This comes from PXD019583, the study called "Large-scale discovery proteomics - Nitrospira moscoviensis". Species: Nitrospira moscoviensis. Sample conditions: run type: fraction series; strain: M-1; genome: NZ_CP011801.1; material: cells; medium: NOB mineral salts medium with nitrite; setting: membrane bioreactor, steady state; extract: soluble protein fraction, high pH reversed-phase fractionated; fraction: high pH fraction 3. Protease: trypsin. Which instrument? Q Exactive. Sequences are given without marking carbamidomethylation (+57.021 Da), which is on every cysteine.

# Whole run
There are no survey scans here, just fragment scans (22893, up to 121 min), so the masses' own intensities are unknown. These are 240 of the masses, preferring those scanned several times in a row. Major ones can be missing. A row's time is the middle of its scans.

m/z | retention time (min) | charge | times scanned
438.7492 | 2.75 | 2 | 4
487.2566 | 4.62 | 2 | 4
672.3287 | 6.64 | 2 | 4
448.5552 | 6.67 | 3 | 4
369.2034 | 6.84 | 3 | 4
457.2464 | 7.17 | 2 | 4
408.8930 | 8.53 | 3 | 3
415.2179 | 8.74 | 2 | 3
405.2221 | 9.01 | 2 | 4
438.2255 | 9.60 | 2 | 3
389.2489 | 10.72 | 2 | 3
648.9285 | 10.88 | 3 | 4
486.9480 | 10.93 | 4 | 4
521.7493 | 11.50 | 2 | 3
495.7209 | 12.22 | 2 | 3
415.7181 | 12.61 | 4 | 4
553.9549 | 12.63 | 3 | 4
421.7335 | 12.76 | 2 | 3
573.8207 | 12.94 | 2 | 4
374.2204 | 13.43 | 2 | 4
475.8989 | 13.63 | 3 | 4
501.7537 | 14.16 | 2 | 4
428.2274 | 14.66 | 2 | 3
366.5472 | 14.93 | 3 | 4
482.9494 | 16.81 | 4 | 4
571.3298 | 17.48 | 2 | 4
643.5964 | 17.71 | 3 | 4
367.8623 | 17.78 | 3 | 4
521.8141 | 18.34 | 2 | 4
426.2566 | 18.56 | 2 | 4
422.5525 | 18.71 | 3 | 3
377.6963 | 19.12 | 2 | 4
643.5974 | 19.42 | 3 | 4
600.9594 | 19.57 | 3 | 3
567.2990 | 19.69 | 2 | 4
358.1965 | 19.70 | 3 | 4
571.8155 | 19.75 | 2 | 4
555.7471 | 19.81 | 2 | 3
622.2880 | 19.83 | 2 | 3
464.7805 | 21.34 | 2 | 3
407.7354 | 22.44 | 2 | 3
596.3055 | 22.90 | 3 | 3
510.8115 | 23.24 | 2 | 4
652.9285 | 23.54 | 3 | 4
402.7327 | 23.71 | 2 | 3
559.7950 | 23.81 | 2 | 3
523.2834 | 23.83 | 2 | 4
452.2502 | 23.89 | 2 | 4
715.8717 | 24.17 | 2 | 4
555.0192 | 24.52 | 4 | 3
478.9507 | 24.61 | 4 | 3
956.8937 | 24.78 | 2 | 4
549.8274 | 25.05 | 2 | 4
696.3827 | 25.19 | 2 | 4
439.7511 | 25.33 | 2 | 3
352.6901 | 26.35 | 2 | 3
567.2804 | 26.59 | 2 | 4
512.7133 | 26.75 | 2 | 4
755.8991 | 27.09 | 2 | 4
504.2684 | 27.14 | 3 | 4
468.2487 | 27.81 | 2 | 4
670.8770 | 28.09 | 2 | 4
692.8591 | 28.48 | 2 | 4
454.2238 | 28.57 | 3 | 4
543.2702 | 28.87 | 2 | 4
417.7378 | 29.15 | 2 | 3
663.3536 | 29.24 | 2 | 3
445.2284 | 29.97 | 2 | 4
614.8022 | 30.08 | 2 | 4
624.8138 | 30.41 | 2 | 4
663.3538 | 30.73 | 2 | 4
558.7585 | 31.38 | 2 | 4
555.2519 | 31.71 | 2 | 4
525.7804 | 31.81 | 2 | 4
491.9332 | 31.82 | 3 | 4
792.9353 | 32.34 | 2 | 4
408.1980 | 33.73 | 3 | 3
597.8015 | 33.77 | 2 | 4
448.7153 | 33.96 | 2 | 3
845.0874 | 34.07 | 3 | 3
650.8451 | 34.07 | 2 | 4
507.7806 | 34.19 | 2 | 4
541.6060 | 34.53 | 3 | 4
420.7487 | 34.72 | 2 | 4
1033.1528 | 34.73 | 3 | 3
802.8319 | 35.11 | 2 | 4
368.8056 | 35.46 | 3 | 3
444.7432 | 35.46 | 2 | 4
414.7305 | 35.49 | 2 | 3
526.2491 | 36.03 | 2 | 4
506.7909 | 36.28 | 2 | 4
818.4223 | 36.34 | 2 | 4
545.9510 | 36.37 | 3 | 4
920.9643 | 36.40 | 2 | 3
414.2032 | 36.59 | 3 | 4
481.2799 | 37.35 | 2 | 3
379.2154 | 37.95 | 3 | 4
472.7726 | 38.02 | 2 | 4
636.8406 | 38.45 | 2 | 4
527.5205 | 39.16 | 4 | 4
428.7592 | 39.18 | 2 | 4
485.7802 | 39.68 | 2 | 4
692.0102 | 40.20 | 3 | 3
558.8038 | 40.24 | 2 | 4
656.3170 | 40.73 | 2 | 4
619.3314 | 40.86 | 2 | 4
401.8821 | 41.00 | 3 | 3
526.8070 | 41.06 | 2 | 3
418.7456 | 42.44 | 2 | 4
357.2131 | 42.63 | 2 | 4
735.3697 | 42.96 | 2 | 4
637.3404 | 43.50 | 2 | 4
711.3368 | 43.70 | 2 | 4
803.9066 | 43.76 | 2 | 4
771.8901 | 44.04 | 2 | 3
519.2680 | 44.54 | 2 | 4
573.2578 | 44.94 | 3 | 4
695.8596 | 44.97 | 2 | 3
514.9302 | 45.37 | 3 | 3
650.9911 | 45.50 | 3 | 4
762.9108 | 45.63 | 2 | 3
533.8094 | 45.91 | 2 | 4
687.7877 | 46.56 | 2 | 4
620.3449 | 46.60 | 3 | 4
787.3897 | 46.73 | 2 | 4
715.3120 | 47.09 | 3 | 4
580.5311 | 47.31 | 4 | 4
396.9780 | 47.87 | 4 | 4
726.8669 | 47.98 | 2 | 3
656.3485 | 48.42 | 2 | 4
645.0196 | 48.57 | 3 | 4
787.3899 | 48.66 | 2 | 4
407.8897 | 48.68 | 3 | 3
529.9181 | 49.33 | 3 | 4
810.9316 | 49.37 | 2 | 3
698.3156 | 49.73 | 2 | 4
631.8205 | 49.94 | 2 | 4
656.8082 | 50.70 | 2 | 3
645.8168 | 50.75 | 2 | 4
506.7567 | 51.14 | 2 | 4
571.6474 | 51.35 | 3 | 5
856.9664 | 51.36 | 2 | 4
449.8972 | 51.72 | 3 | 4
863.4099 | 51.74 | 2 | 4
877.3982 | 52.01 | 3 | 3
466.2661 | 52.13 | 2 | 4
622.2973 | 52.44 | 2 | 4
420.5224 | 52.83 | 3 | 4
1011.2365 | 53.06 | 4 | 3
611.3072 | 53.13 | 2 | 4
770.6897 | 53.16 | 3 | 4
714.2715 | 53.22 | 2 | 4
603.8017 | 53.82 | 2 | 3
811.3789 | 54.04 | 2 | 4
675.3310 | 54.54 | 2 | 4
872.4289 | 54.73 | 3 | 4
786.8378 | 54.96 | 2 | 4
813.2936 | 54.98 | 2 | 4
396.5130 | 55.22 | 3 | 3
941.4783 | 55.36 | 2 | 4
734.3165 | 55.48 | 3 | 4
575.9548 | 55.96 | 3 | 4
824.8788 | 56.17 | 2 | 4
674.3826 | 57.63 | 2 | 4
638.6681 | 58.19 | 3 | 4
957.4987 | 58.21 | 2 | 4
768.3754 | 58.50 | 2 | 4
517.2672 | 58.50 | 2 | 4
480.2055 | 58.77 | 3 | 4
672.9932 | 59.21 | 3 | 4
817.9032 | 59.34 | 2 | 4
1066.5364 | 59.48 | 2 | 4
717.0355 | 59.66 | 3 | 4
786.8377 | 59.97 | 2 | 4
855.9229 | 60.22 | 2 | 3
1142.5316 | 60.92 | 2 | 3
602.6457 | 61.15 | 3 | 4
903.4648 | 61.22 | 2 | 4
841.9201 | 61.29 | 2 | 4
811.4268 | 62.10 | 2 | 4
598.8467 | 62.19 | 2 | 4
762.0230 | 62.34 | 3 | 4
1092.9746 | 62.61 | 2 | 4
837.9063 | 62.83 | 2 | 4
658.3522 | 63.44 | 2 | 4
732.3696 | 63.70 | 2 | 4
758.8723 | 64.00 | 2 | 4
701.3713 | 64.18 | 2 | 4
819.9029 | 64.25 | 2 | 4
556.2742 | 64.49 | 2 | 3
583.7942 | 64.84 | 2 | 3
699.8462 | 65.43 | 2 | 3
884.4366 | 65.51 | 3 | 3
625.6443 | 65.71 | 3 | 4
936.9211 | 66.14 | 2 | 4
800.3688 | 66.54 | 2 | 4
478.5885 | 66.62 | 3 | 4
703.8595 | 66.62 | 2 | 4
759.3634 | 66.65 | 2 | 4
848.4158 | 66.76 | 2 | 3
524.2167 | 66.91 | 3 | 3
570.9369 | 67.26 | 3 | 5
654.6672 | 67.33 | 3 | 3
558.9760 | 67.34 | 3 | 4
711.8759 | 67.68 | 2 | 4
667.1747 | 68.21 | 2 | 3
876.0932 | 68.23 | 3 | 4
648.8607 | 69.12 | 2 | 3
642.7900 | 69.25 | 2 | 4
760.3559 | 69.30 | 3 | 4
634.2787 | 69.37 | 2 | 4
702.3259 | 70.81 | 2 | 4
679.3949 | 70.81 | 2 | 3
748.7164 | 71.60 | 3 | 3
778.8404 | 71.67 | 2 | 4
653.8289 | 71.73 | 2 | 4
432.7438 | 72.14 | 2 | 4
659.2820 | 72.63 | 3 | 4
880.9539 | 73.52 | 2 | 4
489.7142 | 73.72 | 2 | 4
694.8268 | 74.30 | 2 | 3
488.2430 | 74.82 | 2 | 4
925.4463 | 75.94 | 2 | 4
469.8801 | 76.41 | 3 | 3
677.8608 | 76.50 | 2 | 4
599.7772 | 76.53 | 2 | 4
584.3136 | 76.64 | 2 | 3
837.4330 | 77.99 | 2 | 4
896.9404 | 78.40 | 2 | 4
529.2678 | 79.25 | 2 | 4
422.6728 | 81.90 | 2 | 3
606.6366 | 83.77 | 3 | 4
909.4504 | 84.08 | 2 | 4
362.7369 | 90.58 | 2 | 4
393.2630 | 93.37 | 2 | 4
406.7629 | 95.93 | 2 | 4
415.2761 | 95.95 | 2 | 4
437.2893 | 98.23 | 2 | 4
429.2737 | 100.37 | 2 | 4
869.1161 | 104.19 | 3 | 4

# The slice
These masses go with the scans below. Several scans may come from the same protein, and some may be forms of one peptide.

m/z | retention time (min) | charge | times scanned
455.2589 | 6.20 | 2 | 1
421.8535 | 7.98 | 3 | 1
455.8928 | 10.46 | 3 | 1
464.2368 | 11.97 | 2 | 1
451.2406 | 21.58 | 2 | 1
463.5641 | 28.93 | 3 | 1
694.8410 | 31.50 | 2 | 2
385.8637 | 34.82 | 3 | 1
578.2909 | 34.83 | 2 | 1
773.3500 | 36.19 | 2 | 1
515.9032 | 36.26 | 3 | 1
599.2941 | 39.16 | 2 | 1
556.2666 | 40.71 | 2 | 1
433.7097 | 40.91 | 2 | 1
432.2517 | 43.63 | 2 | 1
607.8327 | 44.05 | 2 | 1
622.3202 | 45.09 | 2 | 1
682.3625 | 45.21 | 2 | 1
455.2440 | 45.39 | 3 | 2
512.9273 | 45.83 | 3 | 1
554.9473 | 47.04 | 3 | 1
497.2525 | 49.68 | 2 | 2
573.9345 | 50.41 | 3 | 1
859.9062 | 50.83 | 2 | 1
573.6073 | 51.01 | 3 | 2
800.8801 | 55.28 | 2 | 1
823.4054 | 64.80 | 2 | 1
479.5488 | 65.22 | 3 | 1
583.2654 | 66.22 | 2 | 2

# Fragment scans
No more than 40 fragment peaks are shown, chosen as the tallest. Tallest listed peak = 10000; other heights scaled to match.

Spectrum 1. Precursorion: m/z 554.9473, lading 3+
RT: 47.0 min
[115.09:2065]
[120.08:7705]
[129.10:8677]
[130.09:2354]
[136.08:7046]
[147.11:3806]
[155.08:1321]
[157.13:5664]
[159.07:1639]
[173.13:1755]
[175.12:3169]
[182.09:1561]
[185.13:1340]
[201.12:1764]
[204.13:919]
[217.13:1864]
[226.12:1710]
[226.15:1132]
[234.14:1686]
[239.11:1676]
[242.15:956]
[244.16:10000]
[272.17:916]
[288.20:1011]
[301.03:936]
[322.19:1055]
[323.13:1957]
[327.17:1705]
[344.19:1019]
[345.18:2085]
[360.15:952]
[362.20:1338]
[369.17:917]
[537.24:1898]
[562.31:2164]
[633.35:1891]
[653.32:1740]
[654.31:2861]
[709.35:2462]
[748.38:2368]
Proposed peptides:
1. QALKDDPFDASLQSK | fairly confident
Peak assignments: [(147.11, "y1"), (234.14, "y2"), (362.20, "y3"), (562.31, "y5"), (633.35, "y6"), (748.38, "y7"), (129.10, "y1-H2O"), (130.09, "y1-NH3"), (344.19, "y3-H2O"), (345.18, "y3-NH3"), (182.09, "b2-H2O"), (653.32, "b6-H2O"), (654.31, "b6-NH3"), (327.17, "b6-H2O(2+)"), (360.15, "internal-DPF"), (120.08, "imm(F)")]

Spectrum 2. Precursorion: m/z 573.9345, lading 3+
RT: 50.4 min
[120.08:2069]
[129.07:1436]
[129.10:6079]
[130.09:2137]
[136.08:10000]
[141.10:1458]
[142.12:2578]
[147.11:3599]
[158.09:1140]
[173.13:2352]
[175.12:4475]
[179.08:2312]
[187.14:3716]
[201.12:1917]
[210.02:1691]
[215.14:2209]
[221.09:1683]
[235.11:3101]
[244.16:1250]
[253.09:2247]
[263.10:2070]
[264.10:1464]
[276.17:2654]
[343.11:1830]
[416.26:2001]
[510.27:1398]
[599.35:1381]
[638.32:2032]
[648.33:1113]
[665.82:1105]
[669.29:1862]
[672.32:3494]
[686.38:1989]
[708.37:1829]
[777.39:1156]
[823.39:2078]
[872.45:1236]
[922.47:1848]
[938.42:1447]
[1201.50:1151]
Proposed peptides:
1. ITPAHDFN(deam)DYEAGLR | confident
Peak assignments: [(175.12, "y1"), (416.26, "y4"), (708.37, "y6"), (823.39, "y7"), (938.42, "y8"), (669.29, "y11(2+)"), (215.14, "b2"), (158.09, "y1-NH3"), (187.14, "a2"), (120.08, "imm(F)"), (136.08, "imm(Y)")]

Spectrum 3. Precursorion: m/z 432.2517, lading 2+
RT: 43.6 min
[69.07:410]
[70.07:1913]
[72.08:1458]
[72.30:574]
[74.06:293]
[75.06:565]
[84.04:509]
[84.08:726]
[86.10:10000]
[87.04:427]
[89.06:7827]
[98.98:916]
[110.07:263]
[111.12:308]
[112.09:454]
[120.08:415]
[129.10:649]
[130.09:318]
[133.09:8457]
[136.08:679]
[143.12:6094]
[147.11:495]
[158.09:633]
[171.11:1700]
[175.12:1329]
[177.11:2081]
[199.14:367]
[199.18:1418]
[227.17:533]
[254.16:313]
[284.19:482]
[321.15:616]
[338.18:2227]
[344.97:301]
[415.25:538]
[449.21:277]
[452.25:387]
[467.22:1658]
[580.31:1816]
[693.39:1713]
Proposed peptides:
1. GILIEYR | confident
Peak assignments: [(175.12, "y1"), (338.18, "y2"), (467.22, "y3"), (580.31, "y4"), (693.39, "y5"), (171.11, "b2"), (284.19, "b3"), (158.09, "y1-NH3"), (321.15, "y2-NH3"), (449.21, "y3-H2O"), (143.12, "a2"), (199.18, "internal-IL-CO"), (227.17, "internal-IL"), (84.04, "imm(E-H2O)"), (86.10, "imm(L/I)"), (112.09, "imm(R-NH3)"), (136.08, "imm(Y)")]

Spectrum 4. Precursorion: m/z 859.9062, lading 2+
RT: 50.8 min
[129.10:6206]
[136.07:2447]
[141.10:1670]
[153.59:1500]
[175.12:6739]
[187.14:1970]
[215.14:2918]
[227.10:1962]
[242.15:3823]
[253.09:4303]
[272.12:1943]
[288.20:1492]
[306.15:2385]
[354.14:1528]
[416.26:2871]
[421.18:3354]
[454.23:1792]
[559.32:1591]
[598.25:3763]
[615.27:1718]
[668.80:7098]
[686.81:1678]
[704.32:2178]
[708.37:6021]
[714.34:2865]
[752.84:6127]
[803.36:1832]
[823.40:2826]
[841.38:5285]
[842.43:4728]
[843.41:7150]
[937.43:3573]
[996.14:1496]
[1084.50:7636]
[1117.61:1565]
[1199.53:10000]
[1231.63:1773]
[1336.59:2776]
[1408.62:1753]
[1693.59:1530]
Against scan 2, the neutral mass is about 0.98 Da lighter. Shared peaks include scan 2's b2, y1, y4, y6 and y7. Shifted by that mass, divided by the ion's charge: that scan's y8 to 937.43, y11(2+) to 668.80.
Proposed peptides:
1. ITPAHDFNDYEAGLR | confident
Peak assignments: [(175.12, "y1"), (288.20, "y2"), (416.26, "y4"), (708.37, "y6"), (823.40, "y7"), (937.43, "y8"), (1084.50, "y9"), (1199.53, "y10"), (1336.59, "y11"), (668.80, "y11(2+)"), (704.32, "y12(2+)"), (752.84, "y13(2+)"), (803.36, "y14(2+)"), (215.14, "b2"), (187.14, "a2"), (242.15, "internal-AGL"), (253.09, "internal-HD"), (306.15, "internal-PAH"), (421.18, "internal-PAHD"), (136.07, "imm(Y)")]

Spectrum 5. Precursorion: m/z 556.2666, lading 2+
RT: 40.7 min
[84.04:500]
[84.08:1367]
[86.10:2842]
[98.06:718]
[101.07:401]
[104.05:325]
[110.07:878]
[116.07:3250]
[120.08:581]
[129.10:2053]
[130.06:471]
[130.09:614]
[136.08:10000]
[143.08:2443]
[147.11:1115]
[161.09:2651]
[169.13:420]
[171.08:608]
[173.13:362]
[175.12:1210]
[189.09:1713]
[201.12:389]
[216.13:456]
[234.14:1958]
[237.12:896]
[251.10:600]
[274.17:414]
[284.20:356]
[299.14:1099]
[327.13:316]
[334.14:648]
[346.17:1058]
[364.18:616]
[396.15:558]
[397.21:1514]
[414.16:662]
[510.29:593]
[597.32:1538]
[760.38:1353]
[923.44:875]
Proposed peptides:
1. STYYSLYSK | confident
Peak assignments: [(147.11, "y1"), (234.14, "y2"), (397.21, "y3"), (510.29, "y4"), (597.32, "y5"), (760.38, "y6"), (923.44, "y7"), (189.09, "b2"), (129.10, "y1-H2O"), (130.09, "y1-NH3"), (216.13, "y2-H2O"), (171.08, "b2-H2O"), (334.14, "b3-H2O"), (161.09, "a2"), (173.13, "internal-SL-CO"), (201.12, "internal-SL"), (251.10, "internal-YS"), (299.14, "internal-YY-CO"), (327.13, "internal-YY"), (346.17, "internal-YSL-H2O"), (364.18, "internal-YSL"), (396.15, "internal-YYS-H2O"), (414.16, "internal-YYS"), (84.08, "imm(K-NH3)"), (86.10, "imm(L/I)"), (136.08, "imm(Y)")]

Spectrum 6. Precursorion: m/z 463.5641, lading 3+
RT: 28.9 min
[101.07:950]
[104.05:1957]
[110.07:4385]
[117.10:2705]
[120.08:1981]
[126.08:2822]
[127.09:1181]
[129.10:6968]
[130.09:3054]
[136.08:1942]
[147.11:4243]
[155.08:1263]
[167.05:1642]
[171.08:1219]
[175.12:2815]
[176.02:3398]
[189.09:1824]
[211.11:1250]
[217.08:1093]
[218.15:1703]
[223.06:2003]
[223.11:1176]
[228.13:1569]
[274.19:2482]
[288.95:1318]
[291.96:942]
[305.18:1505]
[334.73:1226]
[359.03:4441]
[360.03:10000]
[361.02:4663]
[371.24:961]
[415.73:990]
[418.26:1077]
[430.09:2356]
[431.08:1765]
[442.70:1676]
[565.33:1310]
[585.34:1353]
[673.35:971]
Proposed peptides:
1. VQSEN(deam)GAHFLSAK | fairly confident
Peak assignments: [(147.11, "y1"), (218.15, "y2"), (305.18, "y3"), (418.26, "y4"), (565.33, "y5"), (415.73, "y8(2+)"), (228.13, "b2"), (129.10, "y1-H2O"), (130.09, "y1-NH3"), (211.11, "b2-NH3"), (101.07, "imm(Q)"), (110.07, "imm(H)"), (120.08, "imm(F)")]

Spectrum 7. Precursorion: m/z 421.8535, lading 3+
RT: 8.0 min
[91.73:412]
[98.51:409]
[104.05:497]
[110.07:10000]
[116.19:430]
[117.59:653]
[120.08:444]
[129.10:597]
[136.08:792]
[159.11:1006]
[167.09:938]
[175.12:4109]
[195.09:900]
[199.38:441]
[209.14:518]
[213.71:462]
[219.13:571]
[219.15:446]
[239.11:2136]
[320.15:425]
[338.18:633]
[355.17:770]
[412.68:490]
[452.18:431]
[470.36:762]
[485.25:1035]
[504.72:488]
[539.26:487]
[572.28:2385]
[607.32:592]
Proposed peptides:
1. THNSDHSFYR | confident
Peak assignments: [(175.12, "y1"), (338.18, "y2"), (485.25, "y3"), (572.28, "y4"), (355.17, "y5(2+)"), (412.68, "y6(2+)"), (239.11, "b2"), (110.07, "imm(H)"), (120.08, "imm(F)"), (136.08, "imm(Y)")]

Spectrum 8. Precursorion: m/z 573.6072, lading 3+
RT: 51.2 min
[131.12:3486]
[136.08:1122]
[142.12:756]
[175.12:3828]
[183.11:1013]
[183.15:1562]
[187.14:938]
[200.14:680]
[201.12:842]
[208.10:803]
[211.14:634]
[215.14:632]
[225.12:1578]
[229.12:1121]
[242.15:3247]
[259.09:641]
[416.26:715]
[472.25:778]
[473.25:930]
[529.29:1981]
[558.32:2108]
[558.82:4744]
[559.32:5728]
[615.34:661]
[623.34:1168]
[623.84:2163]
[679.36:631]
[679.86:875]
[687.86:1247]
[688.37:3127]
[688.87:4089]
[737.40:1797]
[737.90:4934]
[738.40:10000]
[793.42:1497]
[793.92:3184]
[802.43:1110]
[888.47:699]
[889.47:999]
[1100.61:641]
The same neutral mass as scan 4, in a different charge state and at about the same time. The peaks in common include scan 4's b2, y1 and y4.
Proposed peptides:
1. ITPAHDFNDYEAGLR | tentative
Peak assignments: [(175.12, "y1"), (416.26, "y4"), (215.14, "b2"), (187.14, "a2"), (136.08, "imm(Y)")]

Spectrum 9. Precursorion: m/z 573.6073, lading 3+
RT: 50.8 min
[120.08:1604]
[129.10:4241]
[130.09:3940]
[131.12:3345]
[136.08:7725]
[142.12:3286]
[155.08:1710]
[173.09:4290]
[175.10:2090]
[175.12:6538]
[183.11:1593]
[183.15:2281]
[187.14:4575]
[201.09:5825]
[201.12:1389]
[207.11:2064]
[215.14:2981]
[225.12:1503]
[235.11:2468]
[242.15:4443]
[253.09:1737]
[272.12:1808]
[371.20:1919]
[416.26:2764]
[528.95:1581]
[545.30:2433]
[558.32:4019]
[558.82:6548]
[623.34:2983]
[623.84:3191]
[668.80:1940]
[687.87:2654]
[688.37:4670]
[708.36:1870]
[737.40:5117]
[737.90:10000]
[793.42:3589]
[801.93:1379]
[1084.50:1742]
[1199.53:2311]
The same neutral mass as scan 4, at another charge and at about the same time. Recurring here: that scan's b2, y1, y4, y6, y9, y10 and y11(2+).
Proposed peptides:
1. ITPAHDFNDYEAGLR | confident
Peak assignments: [(175.12, "y1"), (416.26, "y4"), (545.30, "y5"), (708.36, "y6"), (1084.50, "y9"), (1199.53, "y10"), (668.80, "y11(2+)"), (215.14, "b2"), (187.14, "a2"), (242.15, "internal-AGL"), (120.08, "imm(F)"), (136.08, "imm(Y)")]

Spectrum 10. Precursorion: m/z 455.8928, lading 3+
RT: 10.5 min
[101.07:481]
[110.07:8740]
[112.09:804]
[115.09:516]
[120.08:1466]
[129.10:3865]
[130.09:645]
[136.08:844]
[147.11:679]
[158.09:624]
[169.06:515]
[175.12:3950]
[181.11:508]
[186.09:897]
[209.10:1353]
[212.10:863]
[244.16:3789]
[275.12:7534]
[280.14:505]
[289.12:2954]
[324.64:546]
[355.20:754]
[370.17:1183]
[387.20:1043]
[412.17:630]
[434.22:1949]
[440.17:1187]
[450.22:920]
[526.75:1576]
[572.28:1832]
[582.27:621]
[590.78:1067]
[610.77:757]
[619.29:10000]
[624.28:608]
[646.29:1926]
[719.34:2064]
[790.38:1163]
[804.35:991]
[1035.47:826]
Proposed peptides:
1. KGQSYRPDCVR | confident
Peak assignments: [(175.12, "y1"), (434.22, "y3"), (646.29, "y5"), (526.75, "y8(2+)"), (590.78, "y9(2+)"), (619.29, "y10(2+)"), (158.09, "y1-NH3"), (1035.47, "y8-NH3"), (582.27, "y9-NH3(2+)"), (610.77, "y10-NH3(2+)"), (450.22, "precursor-NH3(3+)"), (101.07, "imm(Q)"), (112.09, "imm(R-NH3)"), (136.08, "imm(Y)")]
Another precursor seems to contribute: HAACHAFGQPDR, 3+, precursor 456.21. Ions: b2 209.10, b3 280.14, y3 387.20, b4 440.17, y5 572.28, y6 719.34, y7 790.38

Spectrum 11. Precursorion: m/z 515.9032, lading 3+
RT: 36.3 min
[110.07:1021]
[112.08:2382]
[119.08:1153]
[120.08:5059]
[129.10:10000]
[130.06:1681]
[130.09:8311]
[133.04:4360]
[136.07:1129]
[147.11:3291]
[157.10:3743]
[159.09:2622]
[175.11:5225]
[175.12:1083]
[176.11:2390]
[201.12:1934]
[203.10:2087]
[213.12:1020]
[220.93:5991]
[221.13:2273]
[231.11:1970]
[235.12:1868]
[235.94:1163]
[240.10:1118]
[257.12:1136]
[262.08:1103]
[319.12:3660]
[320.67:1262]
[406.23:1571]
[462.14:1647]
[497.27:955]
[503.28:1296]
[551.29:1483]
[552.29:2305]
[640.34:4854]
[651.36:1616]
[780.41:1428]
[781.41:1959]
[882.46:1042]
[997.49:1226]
Proposed peptides:
1. TTCWDLEPHTSAK | confident
Peak assignments: [(147.11, "y1"), (406.23, "y4"), (640.34, "y6"), (320.67, "y6(2+)"), (882.46, "y8"), (997.49, "y9"), (203.10, "b2"), (129.10, "y1-H2O"), (130.09, "y1-NH3"), (201.12, "y2-NH3"), (175.11, "a2"), (462.14, "internal-CWD"), (110.07, "imm(H)"), (133.04, "imm(C(cam))"), (159.09, "imm(W)")]

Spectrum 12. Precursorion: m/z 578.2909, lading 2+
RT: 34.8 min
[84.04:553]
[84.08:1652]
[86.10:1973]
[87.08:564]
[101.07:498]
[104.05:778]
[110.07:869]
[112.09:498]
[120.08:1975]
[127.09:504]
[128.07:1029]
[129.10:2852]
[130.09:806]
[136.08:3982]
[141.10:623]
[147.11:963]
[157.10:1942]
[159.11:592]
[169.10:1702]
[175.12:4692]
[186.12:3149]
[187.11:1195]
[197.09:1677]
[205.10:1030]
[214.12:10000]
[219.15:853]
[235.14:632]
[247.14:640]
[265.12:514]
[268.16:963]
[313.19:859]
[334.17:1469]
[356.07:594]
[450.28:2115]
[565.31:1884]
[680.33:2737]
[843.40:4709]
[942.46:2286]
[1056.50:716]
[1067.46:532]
Proposed peptides:
1. VNVYDDFKR | confident
Peak assignments: [(175.12, "y1"), (450.28, "y3"), (565.31, "y4"), (680.33, "y5"), (843.40, "y6"), (942.46, "y7"), (1056.50, "y8"), (214.12, "b2"), (313.19, "b3"), (197.09, "b2-NH3"), (186.12, "a2"), (84.08, "imm(K-NH3)"), (112.09, "imm(R-NH3)"), (120.08, "imm(F)"), (136.08, "imm(Y)")]

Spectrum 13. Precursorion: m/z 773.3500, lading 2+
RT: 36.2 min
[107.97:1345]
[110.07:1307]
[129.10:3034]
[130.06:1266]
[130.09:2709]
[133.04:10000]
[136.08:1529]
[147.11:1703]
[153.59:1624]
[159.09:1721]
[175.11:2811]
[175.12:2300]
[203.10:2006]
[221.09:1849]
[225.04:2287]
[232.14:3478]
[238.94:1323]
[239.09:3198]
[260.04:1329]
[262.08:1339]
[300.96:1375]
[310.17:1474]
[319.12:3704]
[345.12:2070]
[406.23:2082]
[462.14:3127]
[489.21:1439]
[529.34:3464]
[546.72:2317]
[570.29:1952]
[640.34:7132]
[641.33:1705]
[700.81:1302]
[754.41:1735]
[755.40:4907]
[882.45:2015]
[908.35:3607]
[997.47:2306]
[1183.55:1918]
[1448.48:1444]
Same neutral mass as scan 11, at another charge and at about the same time. The peaks in common include scan 11's b2, y1, y4, y6 and y8.
Proposed peptides:
1. TTCWDLEPHTSAK | fairly confident
Peak assignments: [(147.11, "y1"), (406.23, "y4"), (640.34, "y6"), (882.45, "y8"), (203.10, "b2"), (129.10, "y1-H2O"), (130.09, "y1-NH3"), (345.12, "b3-H2O"), (175.11, "a2"), (462.14, "internal-CWD"), (110.07, "imm(H)"), (133.04, "imm(C(cam))"), (159.09, "imm(W)")]

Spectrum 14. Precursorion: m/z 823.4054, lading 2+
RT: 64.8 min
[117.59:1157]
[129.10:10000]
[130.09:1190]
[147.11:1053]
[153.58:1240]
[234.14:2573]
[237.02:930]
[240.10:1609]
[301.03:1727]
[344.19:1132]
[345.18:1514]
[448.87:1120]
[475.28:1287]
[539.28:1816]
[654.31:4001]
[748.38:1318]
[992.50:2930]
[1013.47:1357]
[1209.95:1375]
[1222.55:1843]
Relative to scan 1, the neutral mass is about 17.02 Da lighter. Recurring here: scan 1's y1, y2 and y7.
Proposed peptides:
1. (pyro)-QALKDDPFDASLQSK | confident
Peak assignments: [(147.11, "y1"), (234.14, "y2"), (475.28, "y4"), (748.38, "y7"), (992.50, "y9"), (1222.55, "y11"), (539.28, "b5"), (654.31, "b6"), (129.10, "y1-H2O"), (130.09, "y1-NH3"), (344.19, "y3-H2O"), (345.18, "y3-NH3")]

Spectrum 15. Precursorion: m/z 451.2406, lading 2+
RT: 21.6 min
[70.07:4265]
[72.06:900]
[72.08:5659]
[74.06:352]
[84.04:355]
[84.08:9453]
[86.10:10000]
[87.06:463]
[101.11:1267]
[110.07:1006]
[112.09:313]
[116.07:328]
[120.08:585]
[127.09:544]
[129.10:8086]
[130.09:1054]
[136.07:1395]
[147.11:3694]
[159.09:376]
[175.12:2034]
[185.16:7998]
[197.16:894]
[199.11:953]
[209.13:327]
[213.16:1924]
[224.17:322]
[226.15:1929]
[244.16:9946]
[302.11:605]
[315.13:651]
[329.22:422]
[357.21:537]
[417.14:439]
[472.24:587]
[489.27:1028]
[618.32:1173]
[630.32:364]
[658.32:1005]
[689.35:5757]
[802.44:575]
Proposed peptides:
1. KIDWDPK | fairly confident
Peak assignments: [(147.11, "y1"), (244.16, "y2"), (357.21, "b3"), (658.32, "b5"), (129.10, "y1-H2O"), (130.09, "y1-NH3"), (226.15, "y2-H2O"), (224.17, "b2-H2O"), (101.11, "a1"), (329.22, "a3"), (417.14, "internal-DWD"), (70.07, "imm(P)"), (84.08, "imm(K-NH3)"), (86.10, "imm(L/I)"), (159.09, "imm(W)")]

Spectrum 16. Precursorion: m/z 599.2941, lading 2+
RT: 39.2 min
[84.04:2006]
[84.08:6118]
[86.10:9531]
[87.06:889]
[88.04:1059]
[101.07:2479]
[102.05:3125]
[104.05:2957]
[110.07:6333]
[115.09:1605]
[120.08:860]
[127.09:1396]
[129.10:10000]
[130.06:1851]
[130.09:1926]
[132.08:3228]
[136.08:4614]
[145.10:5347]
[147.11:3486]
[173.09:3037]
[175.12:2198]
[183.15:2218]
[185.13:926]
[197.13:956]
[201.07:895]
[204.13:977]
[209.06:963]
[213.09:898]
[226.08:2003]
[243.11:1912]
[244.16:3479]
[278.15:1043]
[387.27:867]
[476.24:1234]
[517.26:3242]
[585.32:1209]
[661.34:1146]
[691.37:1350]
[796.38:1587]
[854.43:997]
Proposed peptides:
1. NQTYGLNYPK | leaning
Peak assignments: [(147.11, "y1"), (244.16, "y2"), (691.37, "y6"), (854.43, "y7"), (243.11, "b2"), (129.10, "y1-H2O"), (130.09, "y1-NH3"), (226.08, "b2-NH3"), (87.06, "a1"), (84.04, "imm(Q-NH3)"), (84.08, "imm(K-NH3)"), (86.10, "imm(L/I)"), (101.07, "imm(Q)"), (136.08, "imm(Y)")]

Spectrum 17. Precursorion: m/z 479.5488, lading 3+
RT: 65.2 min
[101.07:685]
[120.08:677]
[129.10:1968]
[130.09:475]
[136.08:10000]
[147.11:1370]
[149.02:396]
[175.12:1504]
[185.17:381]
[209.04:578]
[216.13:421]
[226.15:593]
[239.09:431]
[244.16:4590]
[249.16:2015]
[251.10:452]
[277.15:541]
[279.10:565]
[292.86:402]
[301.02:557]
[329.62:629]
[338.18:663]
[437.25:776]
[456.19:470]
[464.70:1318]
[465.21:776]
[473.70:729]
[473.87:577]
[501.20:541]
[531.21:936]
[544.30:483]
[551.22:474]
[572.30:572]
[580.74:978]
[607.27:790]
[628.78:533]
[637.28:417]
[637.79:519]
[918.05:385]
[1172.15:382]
Proposed peptides: no confident match

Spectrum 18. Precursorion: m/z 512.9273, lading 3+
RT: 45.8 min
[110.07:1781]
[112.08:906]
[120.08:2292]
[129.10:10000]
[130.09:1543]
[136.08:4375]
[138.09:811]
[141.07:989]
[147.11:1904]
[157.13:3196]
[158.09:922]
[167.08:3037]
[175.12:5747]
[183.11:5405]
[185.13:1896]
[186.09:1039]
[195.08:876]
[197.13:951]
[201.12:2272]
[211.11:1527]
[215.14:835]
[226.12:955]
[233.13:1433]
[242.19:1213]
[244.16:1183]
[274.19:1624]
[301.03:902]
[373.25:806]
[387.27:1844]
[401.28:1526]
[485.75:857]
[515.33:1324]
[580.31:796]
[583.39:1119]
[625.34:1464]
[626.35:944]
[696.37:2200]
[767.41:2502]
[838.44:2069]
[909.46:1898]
Proposed peptides:
1. LAEENAAAAAAEHLR | fairly confident
Peak assignments: [(175.12, "y1"), (625.34, "y5"), (696.37, "y6"), (767.41, "y7"), (838.44, "y8"), (185.13, "b2"), (158.09, "y1-NH3"), (157.13, "a2"), (110.07, "imm(H)")]

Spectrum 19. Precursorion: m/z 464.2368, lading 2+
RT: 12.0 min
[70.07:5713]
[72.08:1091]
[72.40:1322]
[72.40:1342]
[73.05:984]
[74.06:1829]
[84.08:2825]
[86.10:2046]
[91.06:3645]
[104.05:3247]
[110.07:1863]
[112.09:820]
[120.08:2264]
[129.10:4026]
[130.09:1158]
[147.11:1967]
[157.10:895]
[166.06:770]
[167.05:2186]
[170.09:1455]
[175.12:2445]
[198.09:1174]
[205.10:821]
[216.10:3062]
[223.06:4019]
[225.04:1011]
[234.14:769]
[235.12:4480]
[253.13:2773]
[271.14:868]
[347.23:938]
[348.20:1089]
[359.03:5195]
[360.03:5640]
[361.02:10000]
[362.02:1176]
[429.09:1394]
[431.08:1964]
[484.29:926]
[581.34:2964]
Proposed peptides:
1. GGTMPHLSK | confident
Peak assignments: [(147.11, "y1"), (234.14, "y2"), (347.23, "y3"), (484.29, "y4"), (581.34, "y5"), (216.10, "b3"), (129.10, "y1-H2O"), (130.09, "y1-NH3"), (198.09, "b3-H2O"), (348.20, "internal-PHL"), (70.07, "imm(P)"), (74.06, "imm(T)"), (84.08, "imm(K-NH3)"), (86.10, "imm(L/I)"), (104.05, "imm(M)"), (110.07, "imm(H)")]

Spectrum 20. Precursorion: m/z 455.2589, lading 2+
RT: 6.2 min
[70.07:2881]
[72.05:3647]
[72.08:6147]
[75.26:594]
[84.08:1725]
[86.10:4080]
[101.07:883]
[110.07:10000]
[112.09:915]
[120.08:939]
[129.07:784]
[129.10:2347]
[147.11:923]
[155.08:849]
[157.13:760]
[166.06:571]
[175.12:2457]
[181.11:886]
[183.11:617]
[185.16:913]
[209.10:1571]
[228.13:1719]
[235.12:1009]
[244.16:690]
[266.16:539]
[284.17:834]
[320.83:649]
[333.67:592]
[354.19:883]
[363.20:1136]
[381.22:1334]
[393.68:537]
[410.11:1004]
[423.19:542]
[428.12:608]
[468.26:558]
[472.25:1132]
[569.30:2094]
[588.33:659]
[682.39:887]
Proposed peptides:
1. GAVITSPHK | confident
Peak assignments: [(147.11, "y1"), (284.17, "y2"), (381.22, "y3"), (468.26, "y4"), (569.30, "y5"), (682.39, "y6"), (129.07, "b2"), (228.13, "b3"), (129.10, "y1-H2O"), (266.16, "y2-H2O"), (101.07, "a2"), (235.12, "internal-PH"), (423.19, "internal-TSPH"), (70.07, "imm(P)"), (72.08, "imm(V)"), (84.08, "imm(K-NH3)"), (86.10, "imm(L/I)"), (110.07, "imm(H)")]

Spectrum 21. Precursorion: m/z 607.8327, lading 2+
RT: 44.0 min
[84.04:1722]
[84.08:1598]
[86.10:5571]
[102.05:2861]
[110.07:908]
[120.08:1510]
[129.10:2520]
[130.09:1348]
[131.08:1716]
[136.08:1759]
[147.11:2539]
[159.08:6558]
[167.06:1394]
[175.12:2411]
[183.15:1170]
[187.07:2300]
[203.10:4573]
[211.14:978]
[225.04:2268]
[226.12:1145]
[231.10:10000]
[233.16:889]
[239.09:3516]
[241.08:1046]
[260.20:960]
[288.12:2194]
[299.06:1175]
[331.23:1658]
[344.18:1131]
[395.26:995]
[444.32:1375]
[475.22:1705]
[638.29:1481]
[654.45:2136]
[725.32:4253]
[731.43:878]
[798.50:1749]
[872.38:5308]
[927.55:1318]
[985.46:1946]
Proposed peptides:
1. TGEEGSPIIALK | confident
Peak assignments: [(147.11, "y1"), (260.20, "y2"), (331.23, "y3"), (444.32, "y4"), (654.45, "y6"), (798.50, "y8"), (927.55, "y9"), (159.08, "b2"), (288.12, "b3"), (129.10, "y1-H2O"), (130.09, "y1-NH3"), (131.08, "a2"), (395.26, "internal-PIIA"), (84.04, "imm(E-H2O)"), (84.08, "imm(K-NH3)"), (86.10, "imm(L/I)"), (102.05, "imm(E)")]
Another precursor seems to contribute: TEIFSYGGGER, 2+, precursor 608.28. Ions: y1 175.12, b2 231.10, b3 344.18, y5 475.22, y7 725.32, y8 872.38, y9 985.46

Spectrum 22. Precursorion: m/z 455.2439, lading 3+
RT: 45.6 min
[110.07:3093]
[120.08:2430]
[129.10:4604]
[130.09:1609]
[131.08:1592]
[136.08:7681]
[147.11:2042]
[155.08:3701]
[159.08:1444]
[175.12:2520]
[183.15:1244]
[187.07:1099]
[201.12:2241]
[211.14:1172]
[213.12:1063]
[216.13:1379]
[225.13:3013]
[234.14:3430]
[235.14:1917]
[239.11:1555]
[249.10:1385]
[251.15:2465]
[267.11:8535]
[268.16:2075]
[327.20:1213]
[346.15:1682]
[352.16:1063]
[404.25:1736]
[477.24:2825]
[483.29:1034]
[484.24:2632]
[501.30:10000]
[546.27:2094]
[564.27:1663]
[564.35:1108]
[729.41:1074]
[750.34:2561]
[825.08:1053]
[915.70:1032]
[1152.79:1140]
Proposed peptides:
1. HEPISADLPGLSK | confident
Peak assignments: [(147.11, "y1"), (234.14, "y2"), (404.25, "y4"), (501.30, "y5"), (251.15, "y5(2+)"), (729.41, "y7"), (267.11, "b2"), (477.24, "b4"), (564.27, "b5"), (750.34, "b7"), (129.10, "y1-H2O"), (130.09, "y1-NH3"), (216.13, "y2-H2O"), (483.29, "y5-H2O"), (249.10, "b2-H2O"), (346.15, "b3-H2O"), (546.27, "b5-H2O"), (239.11, "a2"), (131.08, "internal-SA-CO"), (155.08, "internal-PG"), (159.08, "internal-SA"), (183.15, "internal-PI-CO"), (187.07, "internal-AD"), (201.12, "internal-IS"), (211.14, "internal-PI"), (268.16, "internal-LPG"), (484.24, "internal-PISAD"), (110.07, "imm(H)")]

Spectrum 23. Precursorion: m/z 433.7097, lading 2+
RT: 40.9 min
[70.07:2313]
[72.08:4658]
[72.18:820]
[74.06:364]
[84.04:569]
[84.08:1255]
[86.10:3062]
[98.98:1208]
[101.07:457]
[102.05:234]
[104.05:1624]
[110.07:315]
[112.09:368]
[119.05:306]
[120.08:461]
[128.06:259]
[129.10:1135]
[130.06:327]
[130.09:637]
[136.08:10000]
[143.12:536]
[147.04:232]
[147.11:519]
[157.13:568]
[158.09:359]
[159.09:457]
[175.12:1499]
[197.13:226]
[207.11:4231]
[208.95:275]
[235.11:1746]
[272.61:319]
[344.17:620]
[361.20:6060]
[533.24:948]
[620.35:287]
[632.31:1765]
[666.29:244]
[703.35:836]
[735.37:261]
Proposed peptides:
1. YAVGDWR | confident
Peak assignments: [(175.12, "y1"), (361.20, "y2"), (533.24, "y4"), (632.31, "y5"), (703.35, "y6"), (235.11, "b2"), (158.09, "y1-NH3"), (344.17, "y2-NH3"), (207.11, "a2"), (72.08, "imm(V)"), (112.09, "imm(R-NH3)"), (136.08, "imm(Y)"), (159.09, "imm(W)")]

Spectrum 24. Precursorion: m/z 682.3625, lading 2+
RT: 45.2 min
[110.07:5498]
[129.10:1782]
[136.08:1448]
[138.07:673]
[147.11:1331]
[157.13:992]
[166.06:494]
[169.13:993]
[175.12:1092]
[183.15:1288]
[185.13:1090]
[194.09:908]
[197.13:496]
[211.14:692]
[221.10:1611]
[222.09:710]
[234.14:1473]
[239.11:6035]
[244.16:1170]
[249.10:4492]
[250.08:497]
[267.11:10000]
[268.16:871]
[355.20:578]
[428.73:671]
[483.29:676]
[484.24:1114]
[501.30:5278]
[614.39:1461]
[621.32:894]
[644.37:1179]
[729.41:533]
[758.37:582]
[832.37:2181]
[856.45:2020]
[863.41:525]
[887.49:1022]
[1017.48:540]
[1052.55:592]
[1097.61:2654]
The same neutral mass as scan 22, in a different charge state and at about the same time. The peaks in common include that scan's b2, y1, y2, y5 and y7.
Proposed peptides:
1. HEPISADLPGLSK | confident
Peak assignments: [(147.11, "y1"), (234.14, "y2"), (501.30, "y5"), (614.39, "y6"), (729.41, "y7"), (887.49, "y9"), (1097.61, "y11"), (267.11, "b2"), (129.10, "y1-H2O"), (483.29, "y5-H2O"), (249.10, "b2-H2O"), (239.11, "a2"), (183.15, "internal-PI-CO"), (211.14, "internal-PI"), (268.16, "internal-LPG"), (355.20, "internal-PGLS"), (484.24, "internal-PISAD"), (110.07, "imm(H)")]

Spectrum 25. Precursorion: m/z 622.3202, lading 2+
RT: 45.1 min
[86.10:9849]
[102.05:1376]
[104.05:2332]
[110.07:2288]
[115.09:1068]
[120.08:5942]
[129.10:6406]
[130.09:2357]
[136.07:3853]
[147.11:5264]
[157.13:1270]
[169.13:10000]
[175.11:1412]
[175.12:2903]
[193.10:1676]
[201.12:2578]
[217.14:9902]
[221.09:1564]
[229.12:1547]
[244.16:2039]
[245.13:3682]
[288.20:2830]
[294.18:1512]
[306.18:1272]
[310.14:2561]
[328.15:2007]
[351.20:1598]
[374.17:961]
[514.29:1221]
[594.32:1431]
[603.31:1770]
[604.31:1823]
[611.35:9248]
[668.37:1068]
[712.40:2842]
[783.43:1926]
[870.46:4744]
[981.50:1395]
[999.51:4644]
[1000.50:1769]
Proposed peptides:
1. LMESATPPELR | confident
Peak assignments: [(175.12, "y1"), (288.20, "y2"), (514.29, "y4"), (611.35, "y5"), (306.18, "y5(2+)"), (712.40, "y6"), (783.43, "y7"), (870.46, "y8"), (999.51, "y9"), (245.13, "b2"), (374.17, "b3"), (594.32, "y5-NH3"), (981.50, "y9-H2O"), (217.14, "a2"), (86.10, "imm(L/I)"), (102.05, "imm(E)"), (104.05, "imm(M)")]

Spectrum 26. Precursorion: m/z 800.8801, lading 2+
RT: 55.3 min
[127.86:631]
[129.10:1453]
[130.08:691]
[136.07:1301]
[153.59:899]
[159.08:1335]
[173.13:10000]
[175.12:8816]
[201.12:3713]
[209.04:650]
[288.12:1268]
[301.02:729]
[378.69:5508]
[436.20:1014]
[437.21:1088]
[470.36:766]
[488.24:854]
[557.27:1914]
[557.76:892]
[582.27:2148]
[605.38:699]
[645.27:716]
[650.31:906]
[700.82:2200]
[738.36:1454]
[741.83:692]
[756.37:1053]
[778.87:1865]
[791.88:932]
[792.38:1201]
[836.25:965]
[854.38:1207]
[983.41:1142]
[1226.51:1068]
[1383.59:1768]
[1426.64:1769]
Proposed peptides:
1. TVTGELEDYRFDR | confident
Peak assignments: [(175.12, "y1"), (437.21, "y3"), (756.37, "y5"), (436.20, "y6(2+)"), (557.27, "y8(2+)"), (650.31, "y10(2+)"), (700.82, "y11(2+)"), (201.12, "b2"), (488.24, "b5"), (1426.64, "b12"), (738.36, "y5-H2O"), (854.38, "y6-NH3"), (983.41, "y7-NH3"), (1383.59, "y11-NH3"), (741.83, "y12-NH3(2+)"), (173.13, "a2"), (791.88, "precursor-H2O(2+)"), (792.38, "precursor-NH3(2+)"), (159.08, "internal-TG"), (288.12, "internal-TGE"), (136.07, "imm(Y)")]

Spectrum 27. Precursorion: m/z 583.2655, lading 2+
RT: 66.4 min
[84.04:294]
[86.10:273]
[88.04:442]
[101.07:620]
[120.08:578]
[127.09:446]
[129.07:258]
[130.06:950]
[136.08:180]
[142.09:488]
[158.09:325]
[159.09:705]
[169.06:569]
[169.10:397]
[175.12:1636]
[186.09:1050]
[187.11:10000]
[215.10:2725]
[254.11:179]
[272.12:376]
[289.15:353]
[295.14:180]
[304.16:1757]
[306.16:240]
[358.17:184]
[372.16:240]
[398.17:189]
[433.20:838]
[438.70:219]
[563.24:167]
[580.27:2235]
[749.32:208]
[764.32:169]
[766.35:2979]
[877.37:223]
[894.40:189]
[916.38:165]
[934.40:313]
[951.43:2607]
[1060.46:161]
Proposed peptides:
1. DVGQWFEER | confident
Peak assignments: [(175.12, "y1"), (304.16, "y2"), (433.20, "y3"), (580.27, "y4"), (766.35, "y5"), (951.43, "y7"), (215.10, "b2"), (272.12, "b3"), (158.09, "y1-NH3"), (563.24, "y4-NH3"), (749.32, "y5-NH3"), (438.70, "y6-H2O(2+)"), (934.40, "y7-NH3"), (254.11, "b3-H2O"), (88.04, "a1"), (187.11, "a2"), (186.09, "internal-GQ"), (372.16, "internal-GQW"), (84.04, "imm(E-H2O)"), (101.07, "imm(Q)"), (120.08, "imm(F)"), (159.09, "imm(W)")]

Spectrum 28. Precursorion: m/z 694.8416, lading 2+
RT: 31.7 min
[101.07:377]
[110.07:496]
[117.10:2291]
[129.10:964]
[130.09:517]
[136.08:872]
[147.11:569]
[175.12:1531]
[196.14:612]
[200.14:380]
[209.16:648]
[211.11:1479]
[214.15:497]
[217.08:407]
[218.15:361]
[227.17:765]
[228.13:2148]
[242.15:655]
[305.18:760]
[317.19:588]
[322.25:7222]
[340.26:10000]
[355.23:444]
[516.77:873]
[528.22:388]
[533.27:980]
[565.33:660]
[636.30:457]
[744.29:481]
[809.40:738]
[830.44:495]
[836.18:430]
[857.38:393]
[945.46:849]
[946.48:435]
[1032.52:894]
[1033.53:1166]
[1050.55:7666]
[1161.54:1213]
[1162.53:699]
Same neutral mass as scan 6, at another charge, but 3 min later. Recurring here: scan 6's b2, y1, y2, y3 and y5.
Proposed peptides:
1. VQSEN(deam)GAHFLSAK | confident
Peak assignments: [(147.11, "y1"), (218.15, "y2"), (305.18, "y3"), (565.33, "y5"), (830.44, "y8"), (945.46, "y9"), (1161.54, "y11"), (228.13, "b2"), (129.10, "y1-H2O"), (130.09, "y1-NH3"), (636.30, "y12-H2O(2+)"), (211.11, "b2-NH3"), (200.14, "a2"), (101.07, "imm(Q)"), (110.07, "imm(H)")]

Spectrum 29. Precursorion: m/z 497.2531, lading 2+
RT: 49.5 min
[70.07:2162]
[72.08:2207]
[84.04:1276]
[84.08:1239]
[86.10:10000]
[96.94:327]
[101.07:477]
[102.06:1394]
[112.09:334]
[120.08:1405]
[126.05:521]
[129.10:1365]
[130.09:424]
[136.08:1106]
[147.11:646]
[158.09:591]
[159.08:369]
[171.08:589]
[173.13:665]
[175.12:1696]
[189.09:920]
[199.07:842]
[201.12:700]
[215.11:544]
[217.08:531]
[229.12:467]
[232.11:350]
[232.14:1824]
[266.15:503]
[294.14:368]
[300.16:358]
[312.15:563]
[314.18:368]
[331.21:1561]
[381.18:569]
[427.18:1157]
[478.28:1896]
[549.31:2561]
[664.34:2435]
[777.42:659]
Proposed peptides:
1. ESLDAFVGR | confident
Peak assignments: [(175.12, "y1"), (232.14, "y2"), (331.21, "y3"), (478.28, "y4"), (549.31, "y5"), (664.34, "y6"), (777.42, "y7"), (217.08, "b2"), (158.09, "y1-NH3"), (215.11, "y2-NH3"), (314.18, "y3-NH3"), (199.07, "b2-H2O"), (312.15, "b3-H2O"), (427.18, "b4-H2O"), (102.06, "a1"), (189.09, "a2"), (173.13, "internal-SL-CO"), (201.12, "internal-SL"), (229.12, "internal-LD"), (300.16, "internal-LDA"), (72.08, "imm(V)"), (84.04, "imm(E-H2O)"), (86.10, "imm(L/I)"), (112.09, "imm(R-NH3)"), (120.08, "imm(F)")]

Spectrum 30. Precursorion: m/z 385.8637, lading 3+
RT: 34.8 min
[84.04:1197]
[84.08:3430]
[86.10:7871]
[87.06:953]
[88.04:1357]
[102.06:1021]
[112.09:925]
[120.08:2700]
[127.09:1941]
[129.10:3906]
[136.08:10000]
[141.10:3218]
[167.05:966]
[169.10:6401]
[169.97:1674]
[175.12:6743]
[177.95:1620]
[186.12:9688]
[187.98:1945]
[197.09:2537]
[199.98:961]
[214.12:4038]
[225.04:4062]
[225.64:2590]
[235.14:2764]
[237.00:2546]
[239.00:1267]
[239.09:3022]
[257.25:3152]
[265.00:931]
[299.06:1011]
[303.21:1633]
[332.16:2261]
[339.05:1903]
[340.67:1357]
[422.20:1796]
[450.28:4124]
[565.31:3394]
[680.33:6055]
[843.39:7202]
Same neutral mass as scan 12, at another charge and at about the same time. Shared peaks include that scan's b2, y1, y3, y4, y5 and y6.
Proposed peptides:
1. VNVYDDFKR | confident
Peak assignments: [(175.12, "y1"), (303.21, "y2"), (450.28, "y3"), (225.64, "y3(2+)"), (565.31, "y4"), (680.33, "y5"), (340.67, "y5(2+)"), (843.39, "y6"), (422.20, "y6(2+)"), (214.12, "b2"), (332.16, "y5-NH3(2+)"), (197.09, "b2-NH3"), (186.12, "a2"), (84.08, "imm(K-NH3)"), (87.06, "imm(N)"), (88.04, "imm(D)"), (112.09, "imm(R-NH3)"), (120.08, "imm(F)"), (136.08, "imm(Y)")]

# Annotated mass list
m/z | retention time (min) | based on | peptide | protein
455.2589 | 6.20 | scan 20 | GAVITSPHK | Uncharacterized protein (A0A0K2GJS9)
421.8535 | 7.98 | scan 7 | THNSDHSFYR | Uncharacterized protein (A0A0K2GJS9)
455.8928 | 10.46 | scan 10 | KGQSYRPDCVR | Uncharacterized protein (A0A0K2GJS9)
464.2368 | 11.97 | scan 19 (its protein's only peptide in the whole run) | GGTMPHLSK | Uncharacterized protein (A0A0K2GIW1) (rests on one peptide)
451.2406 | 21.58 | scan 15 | KIDWDPK | DUF3047 domain-containing protein (A0A0K2GGH3)
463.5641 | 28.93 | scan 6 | VQSEN(deam)GAHFLSAK | DUF3047 domain-containing protein (A0A0K2GGH3)
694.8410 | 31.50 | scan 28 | VQSEN(deam)GAHFLSAK | DUF3047 domain-containing protein (A0A0K2GGH3)
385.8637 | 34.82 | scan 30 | VNVYDDFKR | DUF3047 domain-containing protein (A0A0K2GGH3)
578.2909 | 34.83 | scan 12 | VNVYDDFKR | DUF3047 domain-containing protein (A0A0K2GGH3)
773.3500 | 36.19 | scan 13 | TTCWDLEPHTSAK | Three-Cys-motif partner protein TcmP (A0A0K2GFT0)
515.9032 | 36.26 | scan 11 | TTCWDLEPHTSAK | Three-Cys-motif partner protein TcmP (A0A0K2GFT0)
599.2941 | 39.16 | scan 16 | NQTYGLNYPK (uncertain) | Putative General secretion pathway protein D (A0A0K2GFN2), if the peptide is right
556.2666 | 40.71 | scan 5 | STYYSLYSK | Uncharacterized protein (A0A0K2GJS9)
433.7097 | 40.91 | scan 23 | YAVGDWR | Plasmid stabilization system (A0A0K2GCQ8)
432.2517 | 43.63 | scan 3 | GILIEYR | Uncharacterized protein (A0A0K2GJS9)
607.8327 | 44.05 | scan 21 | TGEEGSPIIALK | Three-Cys-motif partner protein TcmP (A0A0K2GFT0)
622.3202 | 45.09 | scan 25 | LMESATPPELR | Three-Cys-motif partner protein TcmP (A0A0K2GFT0)
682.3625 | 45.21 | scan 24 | HEPISADLPGLSK | Plasmid stabilization system (A0A0K2GCQ8)
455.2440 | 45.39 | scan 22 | HEPISADLPGLSK | Plasmid stabilization system (A0A0K2GCQ8)
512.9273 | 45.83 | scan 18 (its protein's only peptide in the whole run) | LAEENAAAAAAEHLR | uvrC (rests on one peptide)
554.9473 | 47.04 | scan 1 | QALKDDPFDASLQSK | Putative General secretion pathway protein D (A0A0K2GFN2)
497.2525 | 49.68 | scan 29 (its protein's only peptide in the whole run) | ESLDAFVGR | phoU (rests on one peptide)
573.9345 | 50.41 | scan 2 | ITPAHDFN(deam)DYEAGLR | valS
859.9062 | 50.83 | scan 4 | ITPAHDFNDYEAGLR | valS
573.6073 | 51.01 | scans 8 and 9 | ITPAHDFNDYEAGLR | valS
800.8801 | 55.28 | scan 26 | TVTGELEDYRFDR | valS
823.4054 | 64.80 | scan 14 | (pyro)-QALKDDPFDASLQSK | Putative General secretion pathway protein D (A0A0K2GFN2)
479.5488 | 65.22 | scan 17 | unlabelled | -
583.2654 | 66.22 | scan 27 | DVGQWFEER | DUF3047 domain-containing protein (A0A0K2GGH3)

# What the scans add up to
- Scans 2, 4, 9 and 26: 2 peptides of Valine--tRNA ligase (valS, A0A0K2GDE5). These scans cover residues 278-292 and 650-662 of its 913 residues. Scan 8 may belong here too.
- Scans 3, 5, 7, 10 and 20: 5 peptides of Uncharacterized protein (NITMOv2_4842, A0A0K2GJS9). These scans cover residues 44-50, 58-77, 134-142 and 234-243 of its 490 residues.
- Scans 6, 12, 15, 27, 28 and 30: 4 peptides of DUF3047 domain-containing protein (NITMOv2_3649, A0A0K2GGH3). These scans cover residues 67-79, 89-95 and 166-183 of its 217 residues.
- Scans 11, 13, 21 and 25: 3 peptides of Three-Cys-motif partner protein TcmP (NITMOv2_3048, A0A0K2GFT0). These scans cover residues 5-17, 53-64 and 332-342 of its 364 residues.
- Scans 22, 23 and 24: 2 peptides of Plasmid stabilization system (NITMOv2_2318, A0A0K2GCQ8). These scans cover residues 43-62 of its 86 residues.